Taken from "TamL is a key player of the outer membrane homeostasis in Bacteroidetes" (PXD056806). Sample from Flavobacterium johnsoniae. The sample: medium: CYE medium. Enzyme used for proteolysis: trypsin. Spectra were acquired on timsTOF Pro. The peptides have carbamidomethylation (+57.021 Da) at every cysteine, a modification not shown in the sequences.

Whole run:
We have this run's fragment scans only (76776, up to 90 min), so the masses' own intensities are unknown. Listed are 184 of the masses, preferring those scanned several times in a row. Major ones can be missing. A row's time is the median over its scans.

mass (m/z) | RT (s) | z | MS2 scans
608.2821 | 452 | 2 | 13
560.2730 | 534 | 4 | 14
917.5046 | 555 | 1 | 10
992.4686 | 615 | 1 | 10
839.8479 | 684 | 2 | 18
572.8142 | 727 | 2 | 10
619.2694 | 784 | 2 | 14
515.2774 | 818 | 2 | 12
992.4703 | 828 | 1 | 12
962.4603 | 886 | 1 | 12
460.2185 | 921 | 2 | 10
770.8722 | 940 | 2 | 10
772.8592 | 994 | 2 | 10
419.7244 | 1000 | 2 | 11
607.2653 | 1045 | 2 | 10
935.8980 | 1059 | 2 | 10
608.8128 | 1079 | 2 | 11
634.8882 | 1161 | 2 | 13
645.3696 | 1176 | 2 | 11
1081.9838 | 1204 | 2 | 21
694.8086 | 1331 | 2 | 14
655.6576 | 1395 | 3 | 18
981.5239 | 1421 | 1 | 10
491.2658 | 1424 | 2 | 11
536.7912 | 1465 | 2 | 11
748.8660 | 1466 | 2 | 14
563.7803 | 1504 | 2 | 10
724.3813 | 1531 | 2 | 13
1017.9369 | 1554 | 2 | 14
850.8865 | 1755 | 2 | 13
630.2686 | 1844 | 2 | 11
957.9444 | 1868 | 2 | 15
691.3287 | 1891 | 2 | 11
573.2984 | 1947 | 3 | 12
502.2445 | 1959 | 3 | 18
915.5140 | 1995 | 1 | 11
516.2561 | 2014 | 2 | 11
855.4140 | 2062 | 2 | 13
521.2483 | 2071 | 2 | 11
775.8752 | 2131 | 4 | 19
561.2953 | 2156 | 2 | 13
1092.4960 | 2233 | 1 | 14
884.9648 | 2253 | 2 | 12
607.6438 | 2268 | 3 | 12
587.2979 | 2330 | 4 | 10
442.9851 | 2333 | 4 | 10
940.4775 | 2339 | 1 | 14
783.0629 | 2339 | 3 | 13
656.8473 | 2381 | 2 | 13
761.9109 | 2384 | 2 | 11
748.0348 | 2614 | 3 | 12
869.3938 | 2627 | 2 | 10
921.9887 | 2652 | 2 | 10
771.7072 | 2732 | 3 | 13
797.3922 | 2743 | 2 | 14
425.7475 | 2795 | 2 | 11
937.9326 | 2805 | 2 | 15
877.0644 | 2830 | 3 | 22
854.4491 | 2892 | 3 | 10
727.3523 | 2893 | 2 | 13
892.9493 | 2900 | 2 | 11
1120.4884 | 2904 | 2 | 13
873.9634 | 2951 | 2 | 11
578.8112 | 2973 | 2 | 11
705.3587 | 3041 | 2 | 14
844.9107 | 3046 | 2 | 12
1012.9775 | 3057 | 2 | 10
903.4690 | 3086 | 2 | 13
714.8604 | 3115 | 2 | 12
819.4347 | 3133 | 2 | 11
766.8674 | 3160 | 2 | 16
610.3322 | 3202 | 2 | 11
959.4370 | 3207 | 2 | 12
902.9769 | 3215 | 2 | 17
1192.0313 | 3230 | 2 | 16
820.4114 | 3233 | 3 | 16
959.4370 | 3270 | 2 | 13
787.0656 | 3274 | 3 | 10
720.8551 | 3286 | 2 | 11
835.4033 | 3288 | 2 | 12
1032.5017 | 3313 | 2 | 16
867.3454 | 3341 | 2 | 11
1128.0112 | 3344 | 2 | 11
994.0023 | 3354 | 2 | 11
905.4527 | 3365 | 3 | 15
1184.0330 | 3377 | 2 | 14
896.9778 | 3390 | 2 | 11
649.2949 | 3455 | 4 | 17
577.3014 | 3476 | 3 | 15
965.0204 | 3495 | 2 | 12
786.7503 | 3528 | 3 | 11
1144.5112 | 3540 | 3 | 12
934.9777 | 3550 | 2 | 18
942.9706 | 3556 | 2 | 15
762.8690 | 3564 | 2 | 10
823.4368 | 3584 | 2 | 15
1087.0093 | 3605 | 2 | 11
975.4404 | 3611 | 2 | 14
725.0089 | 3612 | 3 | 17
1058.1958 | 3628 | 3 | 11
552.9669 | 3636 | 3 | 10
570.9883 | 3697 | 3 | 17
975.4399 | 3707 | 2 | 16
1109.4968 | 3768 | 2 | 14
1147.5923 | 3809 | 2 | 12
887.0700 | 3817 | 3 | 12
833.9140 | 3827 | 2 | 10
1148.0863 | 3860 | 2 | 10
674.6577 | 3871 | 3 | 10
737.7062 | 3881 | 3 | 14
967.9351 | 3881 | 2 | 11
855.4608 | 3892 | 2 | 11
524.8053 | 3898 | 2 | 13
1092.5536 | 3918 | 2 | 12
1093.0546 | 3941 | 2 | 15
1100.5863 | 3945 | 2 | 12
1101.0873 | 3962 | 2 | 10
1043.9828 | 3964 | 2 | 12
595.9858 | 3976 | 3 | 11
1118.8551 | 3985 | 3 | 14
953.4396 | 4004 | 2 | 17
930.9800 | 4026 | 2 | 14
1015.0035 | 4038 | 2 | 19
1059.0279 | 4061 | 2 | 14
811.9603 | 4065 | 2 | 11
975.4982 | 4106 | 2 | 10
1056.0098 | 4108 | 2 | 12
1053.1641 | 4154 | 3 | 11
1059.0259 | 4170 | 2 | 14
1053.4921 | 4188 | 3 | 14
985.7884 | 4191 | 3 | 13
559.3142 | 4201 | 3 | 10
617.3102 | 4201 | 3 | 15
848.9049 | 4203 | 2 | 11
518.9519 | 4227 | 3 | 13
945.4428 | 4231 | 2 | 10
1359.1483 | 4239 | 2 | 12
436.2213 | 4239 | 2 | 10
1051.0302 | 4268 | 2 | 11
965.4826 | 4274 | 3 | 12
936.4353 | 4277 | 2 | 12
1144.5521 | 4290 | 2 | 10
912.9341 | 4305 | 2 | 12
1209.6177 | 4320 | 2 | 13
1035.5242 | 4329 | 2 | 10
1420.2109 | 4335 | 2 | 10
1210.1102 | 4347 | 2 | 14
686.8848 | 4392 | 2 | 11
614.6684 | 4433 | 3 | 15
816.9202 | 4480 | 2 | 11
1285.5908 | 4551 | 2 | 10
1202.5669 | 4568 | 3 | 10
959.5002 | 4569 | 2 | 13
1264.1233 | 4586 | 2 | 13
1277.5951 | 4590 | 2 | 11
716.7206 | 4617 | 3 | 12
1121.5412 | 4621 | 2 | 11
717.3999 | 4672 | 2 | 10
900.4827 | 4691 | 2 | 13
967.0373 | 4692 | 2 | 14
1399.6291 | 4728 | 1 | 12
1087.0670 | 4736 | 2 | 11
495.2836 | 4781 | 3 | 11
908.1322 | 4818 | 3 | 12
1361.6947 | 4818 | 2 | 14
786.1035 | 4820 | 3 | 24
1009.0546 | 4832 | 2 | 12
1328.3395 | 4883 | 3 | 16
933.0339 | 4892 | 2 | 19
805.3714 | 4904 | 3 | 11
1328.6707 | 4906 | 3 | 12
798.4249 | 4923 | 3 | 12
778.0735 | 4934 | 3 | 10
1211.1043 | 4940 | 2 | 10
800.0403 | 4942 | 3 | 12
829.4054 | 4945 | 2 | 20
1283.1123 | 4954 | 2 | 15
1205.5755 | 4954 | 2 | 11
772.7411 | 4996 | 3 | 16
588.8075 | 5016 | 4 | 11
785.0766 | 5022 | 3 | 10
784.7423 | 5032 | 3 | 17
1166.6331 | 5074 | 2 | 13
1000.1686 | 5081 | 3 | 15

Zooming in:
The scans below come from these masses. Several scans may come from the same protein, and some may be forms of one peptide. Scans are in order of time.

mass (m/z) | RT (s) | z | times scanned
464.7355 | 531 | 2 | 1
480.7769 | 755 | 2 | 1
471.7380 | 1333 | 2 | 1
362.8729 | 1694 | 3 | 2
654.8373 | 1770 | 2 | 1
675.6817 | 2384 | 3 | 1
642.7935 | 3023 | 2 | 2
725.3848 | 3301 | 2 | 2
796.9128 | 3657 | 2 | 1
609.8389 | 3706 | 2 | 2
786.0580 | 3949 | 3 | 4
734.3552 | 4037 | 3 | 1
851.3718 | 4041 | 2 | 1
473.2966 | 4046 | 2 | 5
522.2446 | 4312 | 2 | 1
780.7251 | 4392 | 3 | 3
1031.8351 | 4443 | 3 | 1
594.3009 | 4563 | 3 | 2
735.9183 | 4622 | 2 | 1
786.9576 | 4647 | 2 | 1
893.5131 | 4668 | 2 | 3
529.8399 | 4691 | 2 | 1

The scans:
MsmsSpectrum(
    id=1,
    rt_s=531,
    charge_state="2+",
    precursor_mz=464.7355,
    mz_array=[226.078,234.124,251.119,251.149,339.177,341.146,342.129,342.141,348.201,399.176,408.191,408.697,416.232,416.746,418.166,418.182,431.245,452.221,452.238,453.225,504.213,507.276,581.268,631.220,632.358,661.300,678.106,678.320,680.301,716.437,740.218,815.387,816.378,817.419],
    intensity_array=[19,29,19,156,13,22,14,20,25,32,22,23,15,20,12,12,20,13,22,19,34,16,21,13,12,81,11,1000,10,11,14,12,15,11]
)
Putative peptide: IHPENYR
Probability: 0.95
Fragment ions:
b2: 251.15
PEN internal: 341.15
b3: 348.20
y6++: 408.19
y6++ isotope: 408.70
y3: 452.22
y4: 581.27
y5-NH3: 661.30
y5: 678.32
y6: 815.39

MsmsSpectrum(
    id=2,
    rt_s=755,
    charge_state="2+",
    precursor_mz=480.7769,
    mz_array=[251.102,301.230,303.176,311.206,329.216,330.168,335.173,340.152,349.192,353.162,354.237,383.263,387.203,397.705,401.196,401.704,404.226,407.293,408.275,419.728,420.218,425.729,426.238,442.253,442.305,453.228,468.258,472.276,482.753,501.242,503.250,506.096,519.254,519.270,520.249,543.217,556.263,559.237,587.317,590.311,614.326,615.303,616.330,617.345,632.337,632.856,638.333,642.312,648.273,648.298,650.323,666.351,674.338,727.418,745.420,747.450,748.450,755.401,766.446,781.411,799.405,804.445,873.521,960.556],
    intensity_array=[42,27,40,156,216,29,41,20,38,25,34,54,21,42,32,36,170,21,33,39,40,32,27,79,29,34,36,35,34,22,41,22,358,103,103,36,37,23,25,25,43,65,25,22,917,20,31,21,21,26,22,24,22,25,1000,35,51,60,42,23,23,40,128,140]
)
Putative peptide: SKLIDTAGR
Probability: 0.99
Fragment ions:
y3: 303.18
b3-H2O: 311.21
b3: 329.22
IDT internal: 330.17
y4-NH3: 387.20
y4: 404.23
b4: 442.31
y5-H2O: 501.24
y5: 519.25
y6-H2O: 614.33
y6-NH3: 615.30
y6: 632.34
y7-H2O: 727.42
y7: 745.42
y8: 873.52

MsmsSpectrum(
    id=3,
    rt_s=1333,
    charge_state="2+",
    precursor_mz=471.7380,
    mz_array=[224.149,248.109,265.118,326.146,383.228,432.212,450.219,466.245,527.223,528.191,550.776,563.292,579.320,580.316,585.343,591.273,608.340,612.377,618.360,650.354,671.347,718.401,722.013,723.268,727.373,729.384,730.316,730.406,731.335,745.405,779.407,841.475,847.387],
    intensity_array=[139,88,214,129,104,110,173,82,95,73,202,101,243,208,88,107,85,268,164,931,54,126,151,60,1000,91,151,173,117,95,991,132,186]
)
Putative peptide: YEALYQR
Probability: 0.98
Fragment ions:
a2: 265.12
y3: 466.25
y4: 579.32
y5: 650.35
y6: 779.41

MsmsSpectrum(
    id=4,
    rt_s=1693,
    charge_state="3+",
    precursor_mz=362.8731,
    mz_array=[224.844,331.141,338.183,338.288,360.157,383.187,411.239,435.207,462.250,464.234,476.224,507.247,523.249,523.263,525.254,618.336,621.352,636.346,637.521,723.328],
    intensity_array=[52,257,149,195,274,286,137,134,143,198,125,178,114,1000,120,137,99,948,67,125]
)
Putative peptide: IVTHISNFR
Probability: 0.90
Fragment ions:
VTH internal: 338.18
y4: 523.26
y5-H2O: 618.34
y5: 636.35

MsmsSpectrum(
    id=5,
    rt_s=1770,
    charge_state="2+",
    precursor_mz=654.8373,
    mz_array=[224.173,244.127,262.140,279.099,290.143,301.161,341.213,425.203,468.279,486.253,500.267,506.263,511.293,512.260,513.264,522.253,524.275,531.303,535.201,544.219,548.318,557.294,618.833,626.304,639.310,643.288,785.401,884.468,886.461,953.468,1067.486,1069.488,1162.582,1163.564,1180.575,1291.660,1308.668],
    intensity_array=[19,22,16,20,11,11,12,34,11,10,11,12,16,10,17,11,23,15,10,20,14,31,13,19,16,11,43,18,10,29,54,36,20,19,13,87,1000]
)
Putative peptide: KLDEAVEVYDK
Probability: 0.99
Fragment ions:
b2-H2O: 224.17
y2-H2O: 244.13
y2: 262.14
y3: 425.20
b4: 486.25
y4-H2O: 506.26
y4: 524.28
b5: 557.29
b7: 785.40
b8: 884.47
y9: 1067.49
b10: 1162.58
y10-NH3: 1163.56
y10: 1180.58
parent: 1308.67

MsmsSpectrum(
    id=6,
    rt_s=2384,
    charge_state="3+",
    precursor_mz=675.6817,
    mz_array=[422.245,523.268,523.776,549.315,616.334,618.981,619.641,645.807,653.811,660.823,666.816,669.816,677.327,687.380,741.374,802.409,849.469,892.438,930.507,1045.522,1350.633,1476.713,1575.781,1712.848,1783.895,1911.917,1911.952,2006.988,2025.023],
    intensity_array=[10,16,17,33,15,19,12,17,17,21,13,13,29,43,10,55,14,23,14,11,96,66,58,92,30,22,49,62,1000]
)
Putative peptide: LGAAHVVNSMDKDAAEQIR
Probability: 0.99
Fragment ions:
y9++: 523.27
b6: 549.32
y5: 616.33
y17+++: 618.98
b13-H2O++: 660.82
b13++: 669.82
y6: 687.38
y7: 802.41
b9: 849.47
y16++: 892.44
y8: 930.51
y9: 1045.52
y13: 1476.71
y14: 1575.78
y15: 1712.85
y16: 1783.90
y18: 1911.92
parent: 2025.02

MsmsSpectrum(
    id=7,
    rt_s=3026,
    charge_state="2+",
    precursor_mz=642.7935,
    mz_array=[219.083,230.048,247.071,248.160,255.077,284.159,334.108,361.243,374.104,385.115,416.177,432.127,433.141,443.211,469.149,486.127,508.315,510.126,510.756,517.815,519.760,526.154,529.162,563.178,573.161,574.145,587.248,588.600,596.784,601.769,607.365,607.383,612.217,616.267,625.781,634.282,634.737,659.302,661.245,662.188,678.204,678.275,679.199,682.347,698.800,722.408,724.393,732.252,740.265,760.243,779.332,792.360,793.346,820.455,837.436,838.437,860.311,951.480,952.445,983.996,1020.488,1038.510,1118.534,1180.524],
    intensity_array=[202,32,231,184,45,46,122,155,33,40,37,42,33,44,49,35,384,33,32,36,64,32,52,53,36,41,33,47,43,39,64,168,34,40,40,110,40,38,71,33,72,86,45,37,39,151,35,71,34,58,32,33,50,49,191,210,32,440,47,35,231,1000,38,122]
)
Putative peptide: DMSNDDVFITK
Probability: 0.99
Fragment ions:
a2: 219.08
y2: 248.16
b3: 334.11
y3: 361.24
y4: 508.32
y9-H2O++: 510.76
y9++: 519.76
b5: 563.18
y5: 607.38
parent-NH3++: 634.28
b6: 678.20
y6: 722.41
b7-NH3: 760.24
y7: 837.44
y8: 951.48
y9: 1038.51

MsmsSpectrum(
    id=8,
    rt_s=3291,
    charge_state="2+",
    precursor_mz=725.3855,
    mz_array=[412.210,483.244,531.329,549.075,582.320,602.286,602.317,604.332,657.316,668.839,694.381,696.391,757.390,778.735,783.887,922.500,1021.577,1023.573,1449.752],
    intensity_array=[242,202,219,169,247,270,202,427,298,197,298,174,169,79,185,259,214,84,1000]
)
Putative peptide: LDEAVEVYDKLR
Probability: 0.99
Fragment ions:
y4: 531.33
y10-H2O++: 602.32
b6: 657.32
y11++: 668.84
y5: 694.38
y7: 922.50
y8: 1021.58

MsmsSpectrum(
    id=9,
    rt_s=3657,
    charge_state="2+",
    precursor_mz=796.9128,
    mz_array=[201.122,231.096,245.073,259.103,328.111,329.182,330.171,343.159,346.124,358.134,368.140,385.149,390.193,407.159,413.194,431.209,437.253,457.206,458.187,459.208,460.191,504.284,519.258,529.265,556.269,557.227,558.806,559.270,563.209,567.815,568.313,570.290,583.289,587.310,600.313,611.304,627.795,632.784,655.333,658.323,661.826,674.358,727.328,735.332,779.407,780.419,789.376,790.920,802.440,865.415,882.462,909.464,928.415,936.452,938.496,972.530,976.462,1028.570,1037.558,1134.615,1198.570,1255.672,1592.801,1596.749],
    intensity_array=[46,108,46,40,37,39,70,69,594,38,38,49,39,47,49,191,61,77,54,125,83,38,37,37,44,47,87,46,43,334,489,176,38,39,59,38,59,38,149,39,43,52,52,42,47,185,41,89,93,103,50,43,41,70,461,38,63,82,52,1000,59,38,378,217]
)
Putative peptide: TEDLPVGTTEIVYR
Probability: 0.99
Fragment ions:
b2: 231.10
b3-H2O: 328.11
b3: 346.12
y3: 437.25
b4: 459.21
b5: 556.27
y10-H2O++: 558.81
y10++: 567.82
b6: 655.33
y6: 780.42
y8: 938.50
y9: 1037.56
y10: 1134.62

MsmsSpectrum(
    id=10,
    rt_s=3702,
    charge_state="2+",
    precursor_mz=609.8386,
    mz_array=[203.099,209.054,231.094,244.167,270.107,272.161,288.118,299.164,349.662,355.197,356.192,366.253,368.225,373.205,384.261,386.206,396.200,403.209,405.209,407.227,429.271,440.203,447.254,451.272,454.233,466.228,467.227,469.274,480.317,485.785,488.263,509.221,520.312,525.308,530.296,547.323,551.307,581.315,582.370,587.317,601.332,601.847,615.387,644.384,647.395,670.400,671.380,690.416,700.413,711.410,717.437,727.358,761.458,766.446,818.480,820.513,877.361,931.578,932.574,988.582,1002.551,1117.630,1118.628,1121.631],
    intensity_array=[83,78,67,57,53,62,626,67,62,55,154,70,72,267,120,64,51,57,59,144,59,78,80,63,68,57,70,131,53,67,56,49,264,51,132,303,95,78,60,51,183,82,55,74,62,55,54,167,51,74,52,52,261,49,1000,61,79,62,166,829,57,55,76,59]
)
Putative peptide: TEGLGAGILYPK
Probability: 0.99
Fragment ions:
a2: 203.10
b2: 231.09
y2: 244.17
b3-H2O: 270.11
b3: 288.12
y3: 407.23
y4: 520.31
parent-NH3++: 601.33
y6: 690.42
y7: 761.46
y8: 818.48
y9: 931.58
y10: 988.58
y11: 1117.63
y11 isotope: 1118.63

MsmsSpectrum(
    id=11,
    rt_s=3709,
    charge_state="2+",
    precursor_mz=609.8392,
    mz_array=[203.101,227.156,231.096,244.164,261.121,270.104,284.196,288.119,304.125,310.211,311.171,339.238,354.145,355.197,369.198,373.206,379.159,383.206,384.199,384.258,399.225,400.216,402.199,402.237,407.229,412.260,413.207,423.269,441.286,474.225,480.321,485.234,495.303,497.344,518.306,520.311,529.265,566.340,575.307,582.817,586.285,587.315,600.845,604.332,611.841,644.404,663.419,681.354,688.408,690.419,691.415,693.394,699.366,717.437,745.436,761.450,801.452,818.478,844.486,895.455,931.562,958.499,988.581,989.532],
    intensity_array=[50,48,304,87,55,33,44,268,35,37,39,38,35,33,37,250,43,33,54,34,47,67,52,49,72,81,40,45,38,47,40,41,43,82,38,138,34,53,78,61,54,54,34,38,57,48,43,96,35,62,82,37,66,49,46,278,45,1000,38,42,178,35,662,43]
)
Same precursor as scan 10 and at about the same time. Recurring here: that scan's y2, y3, y4, y6, y7, y8, y9 and y10.
Putative peptide: TEGLGAGILYPK
Probability: 0.99
Fragment ions:
a2: 203.10
b2: 231.10
y2: 244.16
YP internal: 261.12
b3-H2O: 270.10
GIL internal: 284.20
b3: 288.12
y3: 407.23
y4: 520.31
b6: 529.27
b7: 586.29
b8-H2O: 681.35
y6: 690.42
b8: 699.37
y7: 761.45
y8-NH3: 801.45
y8: 818.48
y9: 931.56
y10: 988.58

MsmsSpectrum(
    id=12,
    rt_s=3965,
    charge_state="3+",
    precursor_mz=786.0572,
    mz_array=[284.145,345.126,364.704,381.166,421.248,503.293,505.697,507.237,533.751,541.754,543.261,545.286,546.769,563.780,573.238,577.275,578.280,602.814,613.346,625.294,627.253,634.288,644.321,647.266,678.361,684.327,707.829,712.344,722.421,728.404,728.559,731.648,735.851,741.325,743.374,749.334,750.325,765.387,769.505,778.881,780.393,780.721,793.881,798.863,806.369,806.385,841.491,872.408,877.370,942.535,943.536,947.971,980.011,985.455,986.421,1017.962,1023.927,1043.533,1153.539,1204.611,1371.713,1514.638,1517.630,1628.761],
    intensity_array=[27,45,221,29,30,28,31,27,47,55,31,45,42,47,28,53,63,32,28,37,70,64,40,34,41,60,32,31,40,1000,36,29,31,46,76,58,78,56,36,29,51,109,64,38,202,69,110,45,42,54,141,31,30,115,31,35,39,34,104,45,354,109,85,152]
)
Putative peptide: GWHVDYINPANM[Oxidation]TIPQTNLR
Probability: 0.99
Fragment ions:
y6++: 364.70
b3: 381.17
y7++: 421.25
y4: 503.29
b9++: 541.75
y9++: 545.29
b10++: 577.28
y5-H2O: 613.35
b11-H2O++: 625.29
b11++: 634.29
y6: 728.40
y13++: 743.37
b13-H2O++: 749.33
parent-NH3+++: 780.39
parent-NH3+++ isotope: 780.72
b14-NH3++: 806.37
y7: 841.49
y8: 942.54
b8: 985.46
b10: 1153.54
y12: 1371.71
b14: 1628.76

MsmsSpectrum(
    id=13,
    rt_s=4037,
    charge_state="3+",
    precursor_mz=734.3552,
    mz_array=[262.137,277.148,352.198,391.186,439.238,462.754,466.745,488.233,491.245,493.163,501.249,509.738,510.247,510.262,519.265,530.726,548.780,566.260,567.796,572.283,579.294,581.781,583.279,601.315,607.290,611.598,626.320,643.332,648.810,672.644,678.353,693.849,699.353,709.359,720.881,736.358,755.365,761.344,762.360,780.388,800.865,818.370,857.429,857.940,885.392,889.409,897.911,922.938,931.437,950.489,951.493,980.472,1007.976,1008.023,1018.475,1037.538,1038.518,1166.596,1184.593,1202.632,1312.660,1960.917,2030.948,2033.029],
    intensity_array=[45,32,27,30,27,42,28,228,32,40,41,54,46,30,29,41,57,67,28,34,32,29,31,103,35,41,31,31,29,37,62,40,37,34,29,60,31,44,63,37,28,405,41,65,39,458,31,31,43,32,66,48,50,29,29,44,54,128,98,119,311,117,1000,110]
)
Putative peptide: AVADELHLTSFQAGCLPEDK
Probability: 0.99
Fragment ions:
y2: 262.14
HLT internal: 352.20
y3: 391.19
b9-H2O++: 466.75
y4: 488.23
b10-H2O++: 510.26
b10++: 519.27
y5: 601.32
b7: 736.36
y6: 761.34
b15++: 800.87
y7: 818.37
b16++: 857.43
y8: 889.41
y16++: 922.94
b9: 950.49
y17++: 980.47
b10: 1037.54
b11-H2O: 1166.60
b11: 1184.59
b12: 1312.66
y18: 2030.95

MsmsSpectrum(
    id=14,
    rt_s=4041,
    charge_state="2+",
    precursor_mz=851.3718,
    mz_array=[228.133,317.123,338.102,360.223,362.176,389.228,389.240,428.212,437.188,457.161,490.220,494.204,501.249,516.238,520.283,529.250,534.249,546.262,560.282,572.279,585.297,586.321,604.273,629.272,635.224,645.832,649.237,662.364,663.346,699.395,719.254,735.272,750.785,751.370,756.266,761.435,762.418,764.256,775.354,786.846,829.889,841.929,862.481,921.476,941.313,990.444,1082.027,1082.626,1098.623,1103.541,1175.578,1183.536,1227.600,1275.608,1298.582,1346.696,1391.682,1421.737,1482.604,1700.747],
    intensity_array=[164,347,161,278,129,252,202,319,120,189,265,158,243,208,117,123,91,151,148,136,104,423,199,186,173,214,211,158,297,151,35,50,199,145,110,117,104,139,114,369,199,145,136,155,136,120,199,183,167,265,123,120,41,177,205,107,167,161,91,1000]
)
Putative peptide: MANSDDFCVCILEK
Probability: 0.90
Fragment ions:
b3: 317.12
y3: 389.24
y5: 662.36
y6: 761.44
b7-NH3: 764.26
b8: 941.31
y9: 1183.54
y10: 1298.58
y12-NH3: 1482.60

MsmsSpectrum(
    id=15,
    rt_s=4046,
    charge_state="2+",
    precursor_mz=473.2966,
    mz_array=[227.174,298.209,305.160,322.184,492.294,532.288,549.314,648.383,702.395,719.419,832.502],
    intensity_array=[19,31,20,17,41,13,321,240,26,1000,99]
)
Putative peptide: IIAVGGIFR
Probability: 0.99
Fragment ions:
b2: 227.17
b3: 298.21
y2-NH3: 305.16
y2: 322.18
y4: 492.29
y5-NH3: 532.29
y5: 549.31
y6: 648.38
y7-NH3: 702.40
y7: 719.42
y8: 832.50

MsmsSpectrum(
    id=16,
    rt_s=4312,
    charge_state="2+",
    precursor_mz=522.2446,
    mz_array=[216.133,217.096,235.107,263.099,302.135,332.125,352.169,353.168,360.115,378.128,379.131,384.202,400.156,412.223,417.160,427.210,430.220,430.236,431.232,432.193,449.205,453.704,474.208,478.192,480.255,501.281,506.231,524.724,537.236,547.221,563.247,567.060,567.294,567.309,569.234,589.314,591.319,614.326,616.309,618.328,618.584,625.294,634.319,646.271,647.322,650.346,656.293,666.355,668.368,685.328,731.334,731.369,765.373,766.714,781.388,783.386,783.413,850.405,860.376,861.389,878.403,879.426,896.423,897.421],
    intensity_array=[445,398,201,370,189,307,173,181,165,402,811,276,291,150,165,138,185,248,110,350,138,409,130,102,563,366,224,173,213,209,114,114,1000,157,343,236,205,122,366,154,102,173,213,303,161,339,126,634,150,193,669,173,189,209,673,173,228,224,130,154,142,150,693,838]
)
Putative peptide: FDDVSKWF
Probability: 0.99
Fragment ions:
a2: 235.11
b2: 263.10
DVS internal: 302.14
y2: 352.17
b3-H2O: 360.12
b3: 378.13
DDVS internal: 417.16
y3: 480.26
VSKW internal: 501.28
y4: 567.29
y5: 666.36
y6: 781.39
a7: 850.41
b7-NH3: 861.39
b7: 878.40
y7: 896.42

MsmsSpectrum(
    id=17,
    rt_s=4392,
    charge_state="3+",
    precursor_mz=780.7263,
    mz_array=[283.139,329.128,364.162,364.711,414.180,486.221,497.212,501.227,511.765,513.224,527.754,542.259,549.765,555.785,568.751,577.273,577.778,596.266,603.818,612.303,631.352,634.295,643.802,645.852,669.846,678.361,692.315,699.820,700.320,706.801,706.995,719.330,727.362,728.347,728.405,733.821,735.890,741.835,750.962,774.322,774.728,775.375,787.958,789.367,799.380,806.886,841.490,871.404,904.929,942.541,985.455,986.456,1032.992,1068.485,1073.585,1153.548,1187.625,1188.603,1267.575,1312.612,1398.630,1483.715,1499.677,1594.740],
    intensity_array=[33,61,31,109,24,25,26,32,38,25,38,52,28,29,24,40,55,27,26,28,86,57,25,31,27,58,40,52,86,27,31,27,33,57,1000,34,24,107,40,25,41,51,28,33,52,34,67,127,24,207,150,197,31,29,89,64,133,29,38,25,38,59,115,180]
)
Against scan 12, this peptide measures about 15.99 Da lighter. Shared peaks include that scan's b8, b10, b10++, b11++, y6, y6++, y7 and y8.
Putative peptide: GWHVDYINPANMTIPQTNLR
Probability: 0.90
Fragment ions:
NPA internal: 283.14
y6++: 364.71
PANM internal: 414.18
b10++: 577.27
b10++ isotope: 577.78
y5: 631.35
b11++: 634.30
y12-NH3++: 669.85
y12++: 678.36
b12++: 699.82
b12++ isotope: 700.32
y6: 728.41
b13-NH3++: 741.84
parent-H2O+++: 774.73
b14++: 806.89
y7: 841.49
b7: 871.40
y8: 942.54
b8: 985.46
y9: 1073.59
b10: 1153.55
y10: 1187.63
b11: 1267.58
b12: 1398.63
b13: 1499.68
b14-H2O: 1594.74

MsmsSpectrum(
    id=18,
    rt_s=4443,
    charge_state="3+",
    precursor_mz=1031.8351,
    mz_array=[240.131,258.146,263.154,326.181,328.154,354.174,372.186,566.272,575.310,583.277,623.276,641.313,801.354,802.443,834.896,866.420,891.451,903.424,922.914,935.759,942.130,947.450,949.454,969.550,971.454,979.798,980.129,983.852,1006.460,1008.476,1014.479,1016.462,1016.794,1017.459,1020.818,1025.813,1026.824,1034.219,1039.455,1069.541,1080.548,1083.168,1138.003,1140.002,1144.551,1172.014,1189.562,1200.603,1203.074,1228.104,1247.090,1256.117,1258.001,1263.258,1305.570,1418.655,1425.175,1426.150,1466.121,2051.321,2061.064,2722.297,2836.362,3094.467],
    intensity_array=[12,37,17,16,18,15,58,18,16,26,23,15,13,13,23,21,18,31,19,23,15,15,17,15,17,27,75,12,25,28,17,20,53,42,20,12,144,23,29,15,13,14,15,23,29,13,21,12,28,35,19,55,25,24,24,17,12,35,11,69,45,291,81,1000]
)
Putative peptide: GVTNPNGPAFLMYEHTDGLNYINTEVAR
Probability: 0.90
Fragment ions:
b3-H2O: 240.13
b3: 258.15
b4-H2O: 354.17
b4: 372.19
y5: 575.31
b6: 583.28
b7-NH3: 623.28
y7: 802.44
y15++: 866.42
b17++: 922.91
y26+++: 979.80
y26+++ isotope: 980.13
parent-H2O+++: 1025.81
b21-NH3++: 1138.00
b22++: 1203.07
y22-H2O++: 1247.09
y22++: 1256.12
y25++: 1418.66
y24: 2722.30
y25: 2836.36

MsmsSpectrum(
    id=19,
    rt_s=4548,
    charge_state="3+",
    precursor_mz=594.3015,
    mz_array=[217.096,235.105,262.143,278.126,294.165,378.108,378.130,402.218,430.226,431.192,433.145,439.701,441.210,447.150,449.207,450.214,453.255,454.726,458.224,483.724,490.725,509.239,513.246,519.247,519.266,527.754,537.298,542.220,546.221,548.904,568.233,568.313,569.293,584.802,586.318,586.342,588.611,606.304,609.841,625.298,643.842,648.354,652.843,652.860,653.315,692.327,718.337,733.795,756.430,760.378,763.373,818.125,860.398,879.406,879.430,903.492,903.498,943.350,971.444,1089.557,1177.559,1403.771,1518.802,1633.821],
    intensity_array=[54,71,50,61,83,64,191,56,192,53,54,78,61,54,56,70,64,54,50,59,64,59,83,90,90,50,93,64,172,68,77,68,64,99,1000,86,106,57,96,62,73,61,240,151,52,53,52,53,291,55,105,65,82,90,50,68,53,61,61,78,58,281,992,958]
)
Relative to scan 16, this peptide measures about 737.41 Da heavier. Shared peaks include that scan's b3. Moved by the same mass: that scan's y2 to 1089.56 (y9 here), y5 to 1403.77 (y12 here), y6 to 1518.80 (y13 here), y7 to 1633.82 (y14 here).
Putative peptide: FDDVSKWFGLPNIDK
Probability: 0.99
Fragment ions:
a2: 235.11
y2: 262.14
b3: 378.13
b7-NH3++: 431.19
b7++: 439.70
b8++: 513.25
b5-H2O: 546.22
y5-H2O: 568.31
y5-NH3: 569.29
y5: 586.32
y11-H2O++: 643.84
y11++: 652.86
b6: 692.33
y7: 756.43
b13++: 760.38
b7-H2O: 860.40
y8: 903.49
y9: 1089.56
b10-H2O: 1177.56
y12: 1403.77
y13: 1518.80
y14: 1633.82

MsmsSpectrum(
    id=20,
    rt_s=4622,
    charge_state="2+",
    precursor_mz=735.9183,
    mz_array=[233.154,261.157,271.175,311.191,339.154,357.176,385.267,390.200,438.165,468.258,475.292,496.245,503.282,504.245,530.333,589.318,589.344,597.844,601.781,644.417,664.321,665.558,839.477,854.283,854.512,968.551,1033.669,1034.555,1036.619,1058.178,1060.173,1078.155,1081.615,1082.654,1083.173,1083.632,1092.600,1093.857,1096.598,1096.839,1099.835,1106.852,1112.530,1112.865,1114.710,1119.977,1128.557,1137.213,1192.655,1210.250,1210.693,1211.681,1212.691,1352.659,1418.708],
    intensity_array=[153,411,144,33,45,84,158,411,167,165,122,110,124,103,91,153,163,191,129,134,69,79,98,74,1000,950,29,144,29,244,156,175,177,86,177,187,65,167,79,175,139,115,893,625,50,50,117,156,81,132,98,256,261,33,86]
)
Putative peptide: FLEINPNIELLR
Probability: 0.90
Fragment ions:
b2: 261.16
y2-NH3: 271.18
EIN internal: 357.18
b3: 390.20
a4: 475.29
b4: 503.28
y4: 530.33
y7: 854.51
y8: 968.55
y9: 1081.62
y10-H2O: 1192.66
y10: 1210.69

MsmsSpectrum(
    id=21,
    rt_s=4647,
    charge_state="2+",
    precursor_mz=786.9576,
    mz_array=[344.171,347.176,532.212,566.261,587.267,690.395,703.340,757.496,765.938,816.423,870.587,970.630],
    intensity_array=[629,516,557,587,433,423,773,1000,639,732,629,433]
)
Putative peptide: TELMEVIGLALQKK
Probability: 0.60
Other possibilities: something unlisted 0.40
Fragment ions:
b6: 703.34
y7: 757.50
b7: 816.42
y8: 870.59

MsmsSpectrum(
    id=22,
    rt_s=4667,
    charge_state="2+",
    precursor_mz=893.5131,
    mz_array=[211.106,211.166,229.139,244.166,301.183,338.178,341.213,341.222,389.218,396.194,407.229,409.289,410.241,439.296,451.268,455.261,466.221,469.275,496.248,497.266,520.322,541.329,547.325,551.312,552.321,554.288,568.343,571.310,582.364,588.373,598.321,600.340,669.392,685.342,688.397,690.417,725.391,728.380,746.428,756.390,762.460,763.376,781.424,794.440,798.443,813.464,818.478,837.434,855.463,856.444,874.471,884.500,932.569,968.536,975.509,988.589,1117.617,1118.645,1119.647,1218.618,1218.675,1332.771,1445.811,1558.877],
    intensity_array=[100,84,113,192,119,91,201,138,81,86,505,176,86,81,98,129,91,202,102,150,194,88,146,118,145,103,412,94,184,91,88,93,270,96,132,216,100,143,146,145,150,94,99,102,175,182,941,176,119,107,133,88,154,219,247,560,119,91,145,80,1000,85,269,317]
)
Compared with scan 11, this peptide measures about 567.35 Da heavier. The peaks in common include scan 11's y2, y3, y4, y6, y8 and y10. Shifted by that mass: that scan's b2 to 798.44 (b7 here), b3 to 855.46 (b8 here).
Putative peptide: VQINLTEGLGAGILYPK
Probability: 0.99
Fragment ions:
b2-NH3: 211.11
y2: 244.17
b3: 341.22
y3-H2O: 389.22
y3: 407.23
b4: 455.26
QINL internal: 469.28
y4: 520.32
b5-NH3: 551.31
b5: 568.34
b6: 669.39
y6: 690.42
b7-NH3: 781.42
b7: 798.44
y8: 818.48
b8-H2O: 837.43
b8: 855.46
parent-H2O++: 884.50
b9: 968.54
y10: 988.59
y11: 1117.62
y12: 1218.68
y14: 1445.81
y15: 1558.88

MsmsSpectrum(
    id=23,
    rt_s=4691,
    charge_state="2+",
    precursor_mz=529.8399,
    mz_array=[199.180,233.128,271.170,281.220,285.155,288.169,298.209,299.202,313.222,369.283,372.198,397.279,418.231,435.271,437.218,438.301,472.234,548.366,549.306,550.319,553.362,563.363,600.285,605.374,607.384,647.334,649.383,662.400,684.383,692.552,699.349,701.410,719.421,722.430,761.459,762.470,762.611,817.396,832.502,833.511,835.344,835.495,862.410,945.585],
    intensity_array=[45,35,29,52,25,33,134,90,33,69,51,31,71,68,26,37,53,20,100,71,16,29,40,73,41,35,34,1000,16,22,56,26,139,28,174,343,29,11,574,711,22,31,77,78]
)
Compared with scan 15, the neutral mass is about 113.09 Da heavier. The peaks in common include scan 15's b3. Shifted by that mass: that scan's y2 to 435.27 (y3 here), y4 to 605.37 (y5 here), y5 to 662.40 (y6 here), y6 to 761.46 (y7 here), y7 to 832.50 (y8 here).
Putative peptide: IIAVGGIFRI
Probability: 0.99
Fragment ions:
a2: 199.18
AVGG internal: 285.16
b3: 298.21
a4: 369.28
b4: 397.28
y3: 435.27
y5: 605.37
y6: 662.40
y7: 761.46
y8: 832.50
y9: 945.59

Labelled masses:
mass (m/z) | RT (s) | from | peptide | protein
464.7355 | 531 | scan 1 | IHPENYR | 50S ribosomal protein L31 (A0A1M5KIG2)
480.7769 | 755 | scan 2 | SKLIDTAGR | 50S ribosomal protein L31 (A0A1M5KIG2)
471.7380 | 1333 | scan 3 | YEALYQR | N-acetyl-alpha-D-glucosaminyl L-malate synthase BshA (A0A1M5IEC5)
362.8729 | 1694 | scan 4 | IVTHISNFR | N-acetyl-alpha-D-glucosaminyl L-malate synthase BshA (A0A1M5IEC5)
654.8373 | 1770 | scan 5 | KLDEAVEVYDK | alcohol dehydrogenase (A0A1M5TUD4)
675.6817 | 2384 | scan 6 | LGAAHVVNSMDKDAAEQIR | alcohol dehydrogenase (A0A1M5TUD4)
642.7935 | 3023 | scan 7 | DMSNDDVFITK | 50S ribosomal protein L31 (A0A1M5KIG2)
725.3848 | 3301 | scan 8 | LDEAVEVYDKLR | alcohol dehydrogenase (A0A1M5TUD4)
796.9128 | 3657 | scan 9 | TEDLPVGTTEIVYR | Tetratricopeptide TPR_2 repeat protein (A5FG56)
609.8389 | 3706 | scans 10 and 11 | TEGLGAGILYPK | Outermembrane protein (A0A1M5M656)
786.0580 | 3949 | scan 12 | GWHVDYINPANM[Oxidation]TIPQTNLR | Outermembrane protein (A0A1M5M656)
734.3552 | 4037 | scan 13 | AVADELHLTSFQAGCLPEDK | Heavy metal translocating P-type ATPase (A5FFC0)
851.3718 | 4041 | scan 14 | MANSDDFCVCILEK | Tetratricopeptide TPR_2 repeat protein (A5FG56)
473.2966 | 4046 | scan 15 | IIAVGGIFR | Outermembrane protein (A0A1M5M656)
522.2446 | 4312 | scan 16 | FDDVSKWF | Outermembrane protein (A0A1M5M656)
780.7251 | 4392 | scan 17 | GWHVDYINPANMTIPQTNLR | Outermembrane protein (A0A1M5M656)
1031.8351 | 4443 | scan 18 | GVTNPNGPAFLMYEHTDGLNYINTEVAR | Outermembrane protein (A0A1M5M656)
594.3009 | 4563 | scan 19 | FDDVSKWFGLPNIDK | Outermembrane protein (A0A1M5M656)
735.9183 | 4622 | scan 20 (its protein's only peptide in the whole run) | FLEINPNIELLR | DNA polymerase III subunit gamma/tau (A0A1M5UHV9) (rests on one peptide)
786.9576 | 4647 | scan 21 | TELMEVIGLALQKK (uncertain) | alcohol dehydrogenase (A0A1M5TUD4), if the peptide is right
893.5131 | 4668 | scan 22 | VQINLTEGLGAGILYPK | Outermembrane protein (A0A1M5M656)
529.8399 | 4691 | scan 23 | IIAVGGIFRI | Outermembrane protein (A0A1M5M656)

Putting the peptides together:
- Scans 1, 2 and 7: 3 peptides of 50S ribosomal protein L31 (SAMN05444388_10390, A0A1M5KIG2). These scans cover residues 5-11, 17-27 and 62-70 of its 84 residues.
- Scans 3 and 4: 2 peptides of N-acetyl-alpha-D-glucosaminyl L-malate synthase BshA (SAMN05444388_10250, A0A1M5IEC5). These scans cover residues 201-209 and 365-371 of its 378 residues.
- Scans 5, 6 and 8: 3 peptides of alcohol dehydrogenase (SAMN05444388_11243, A0A1M5TUD4). These scans cover residues 211-229 and 317-329 of its 341 residues. Scan 21 may belong here too.
- Scans 9 and 14: 2 peptides of Tetratricopeptide TPR_2 repeat protein (Fjoh_2787, A5FG56). These scans cover residues 48-61 and 213-226 of its 400 residues.
- Scans 10, 11, 12, 15, 16, 17, 18, 19, 22 and 23: 8 peptides of Outermembrane protein (SAMN05444388_10461, A0A1M5M656). These scans cover residues 74-93, 162-221 and 292-301 of its 301 residues.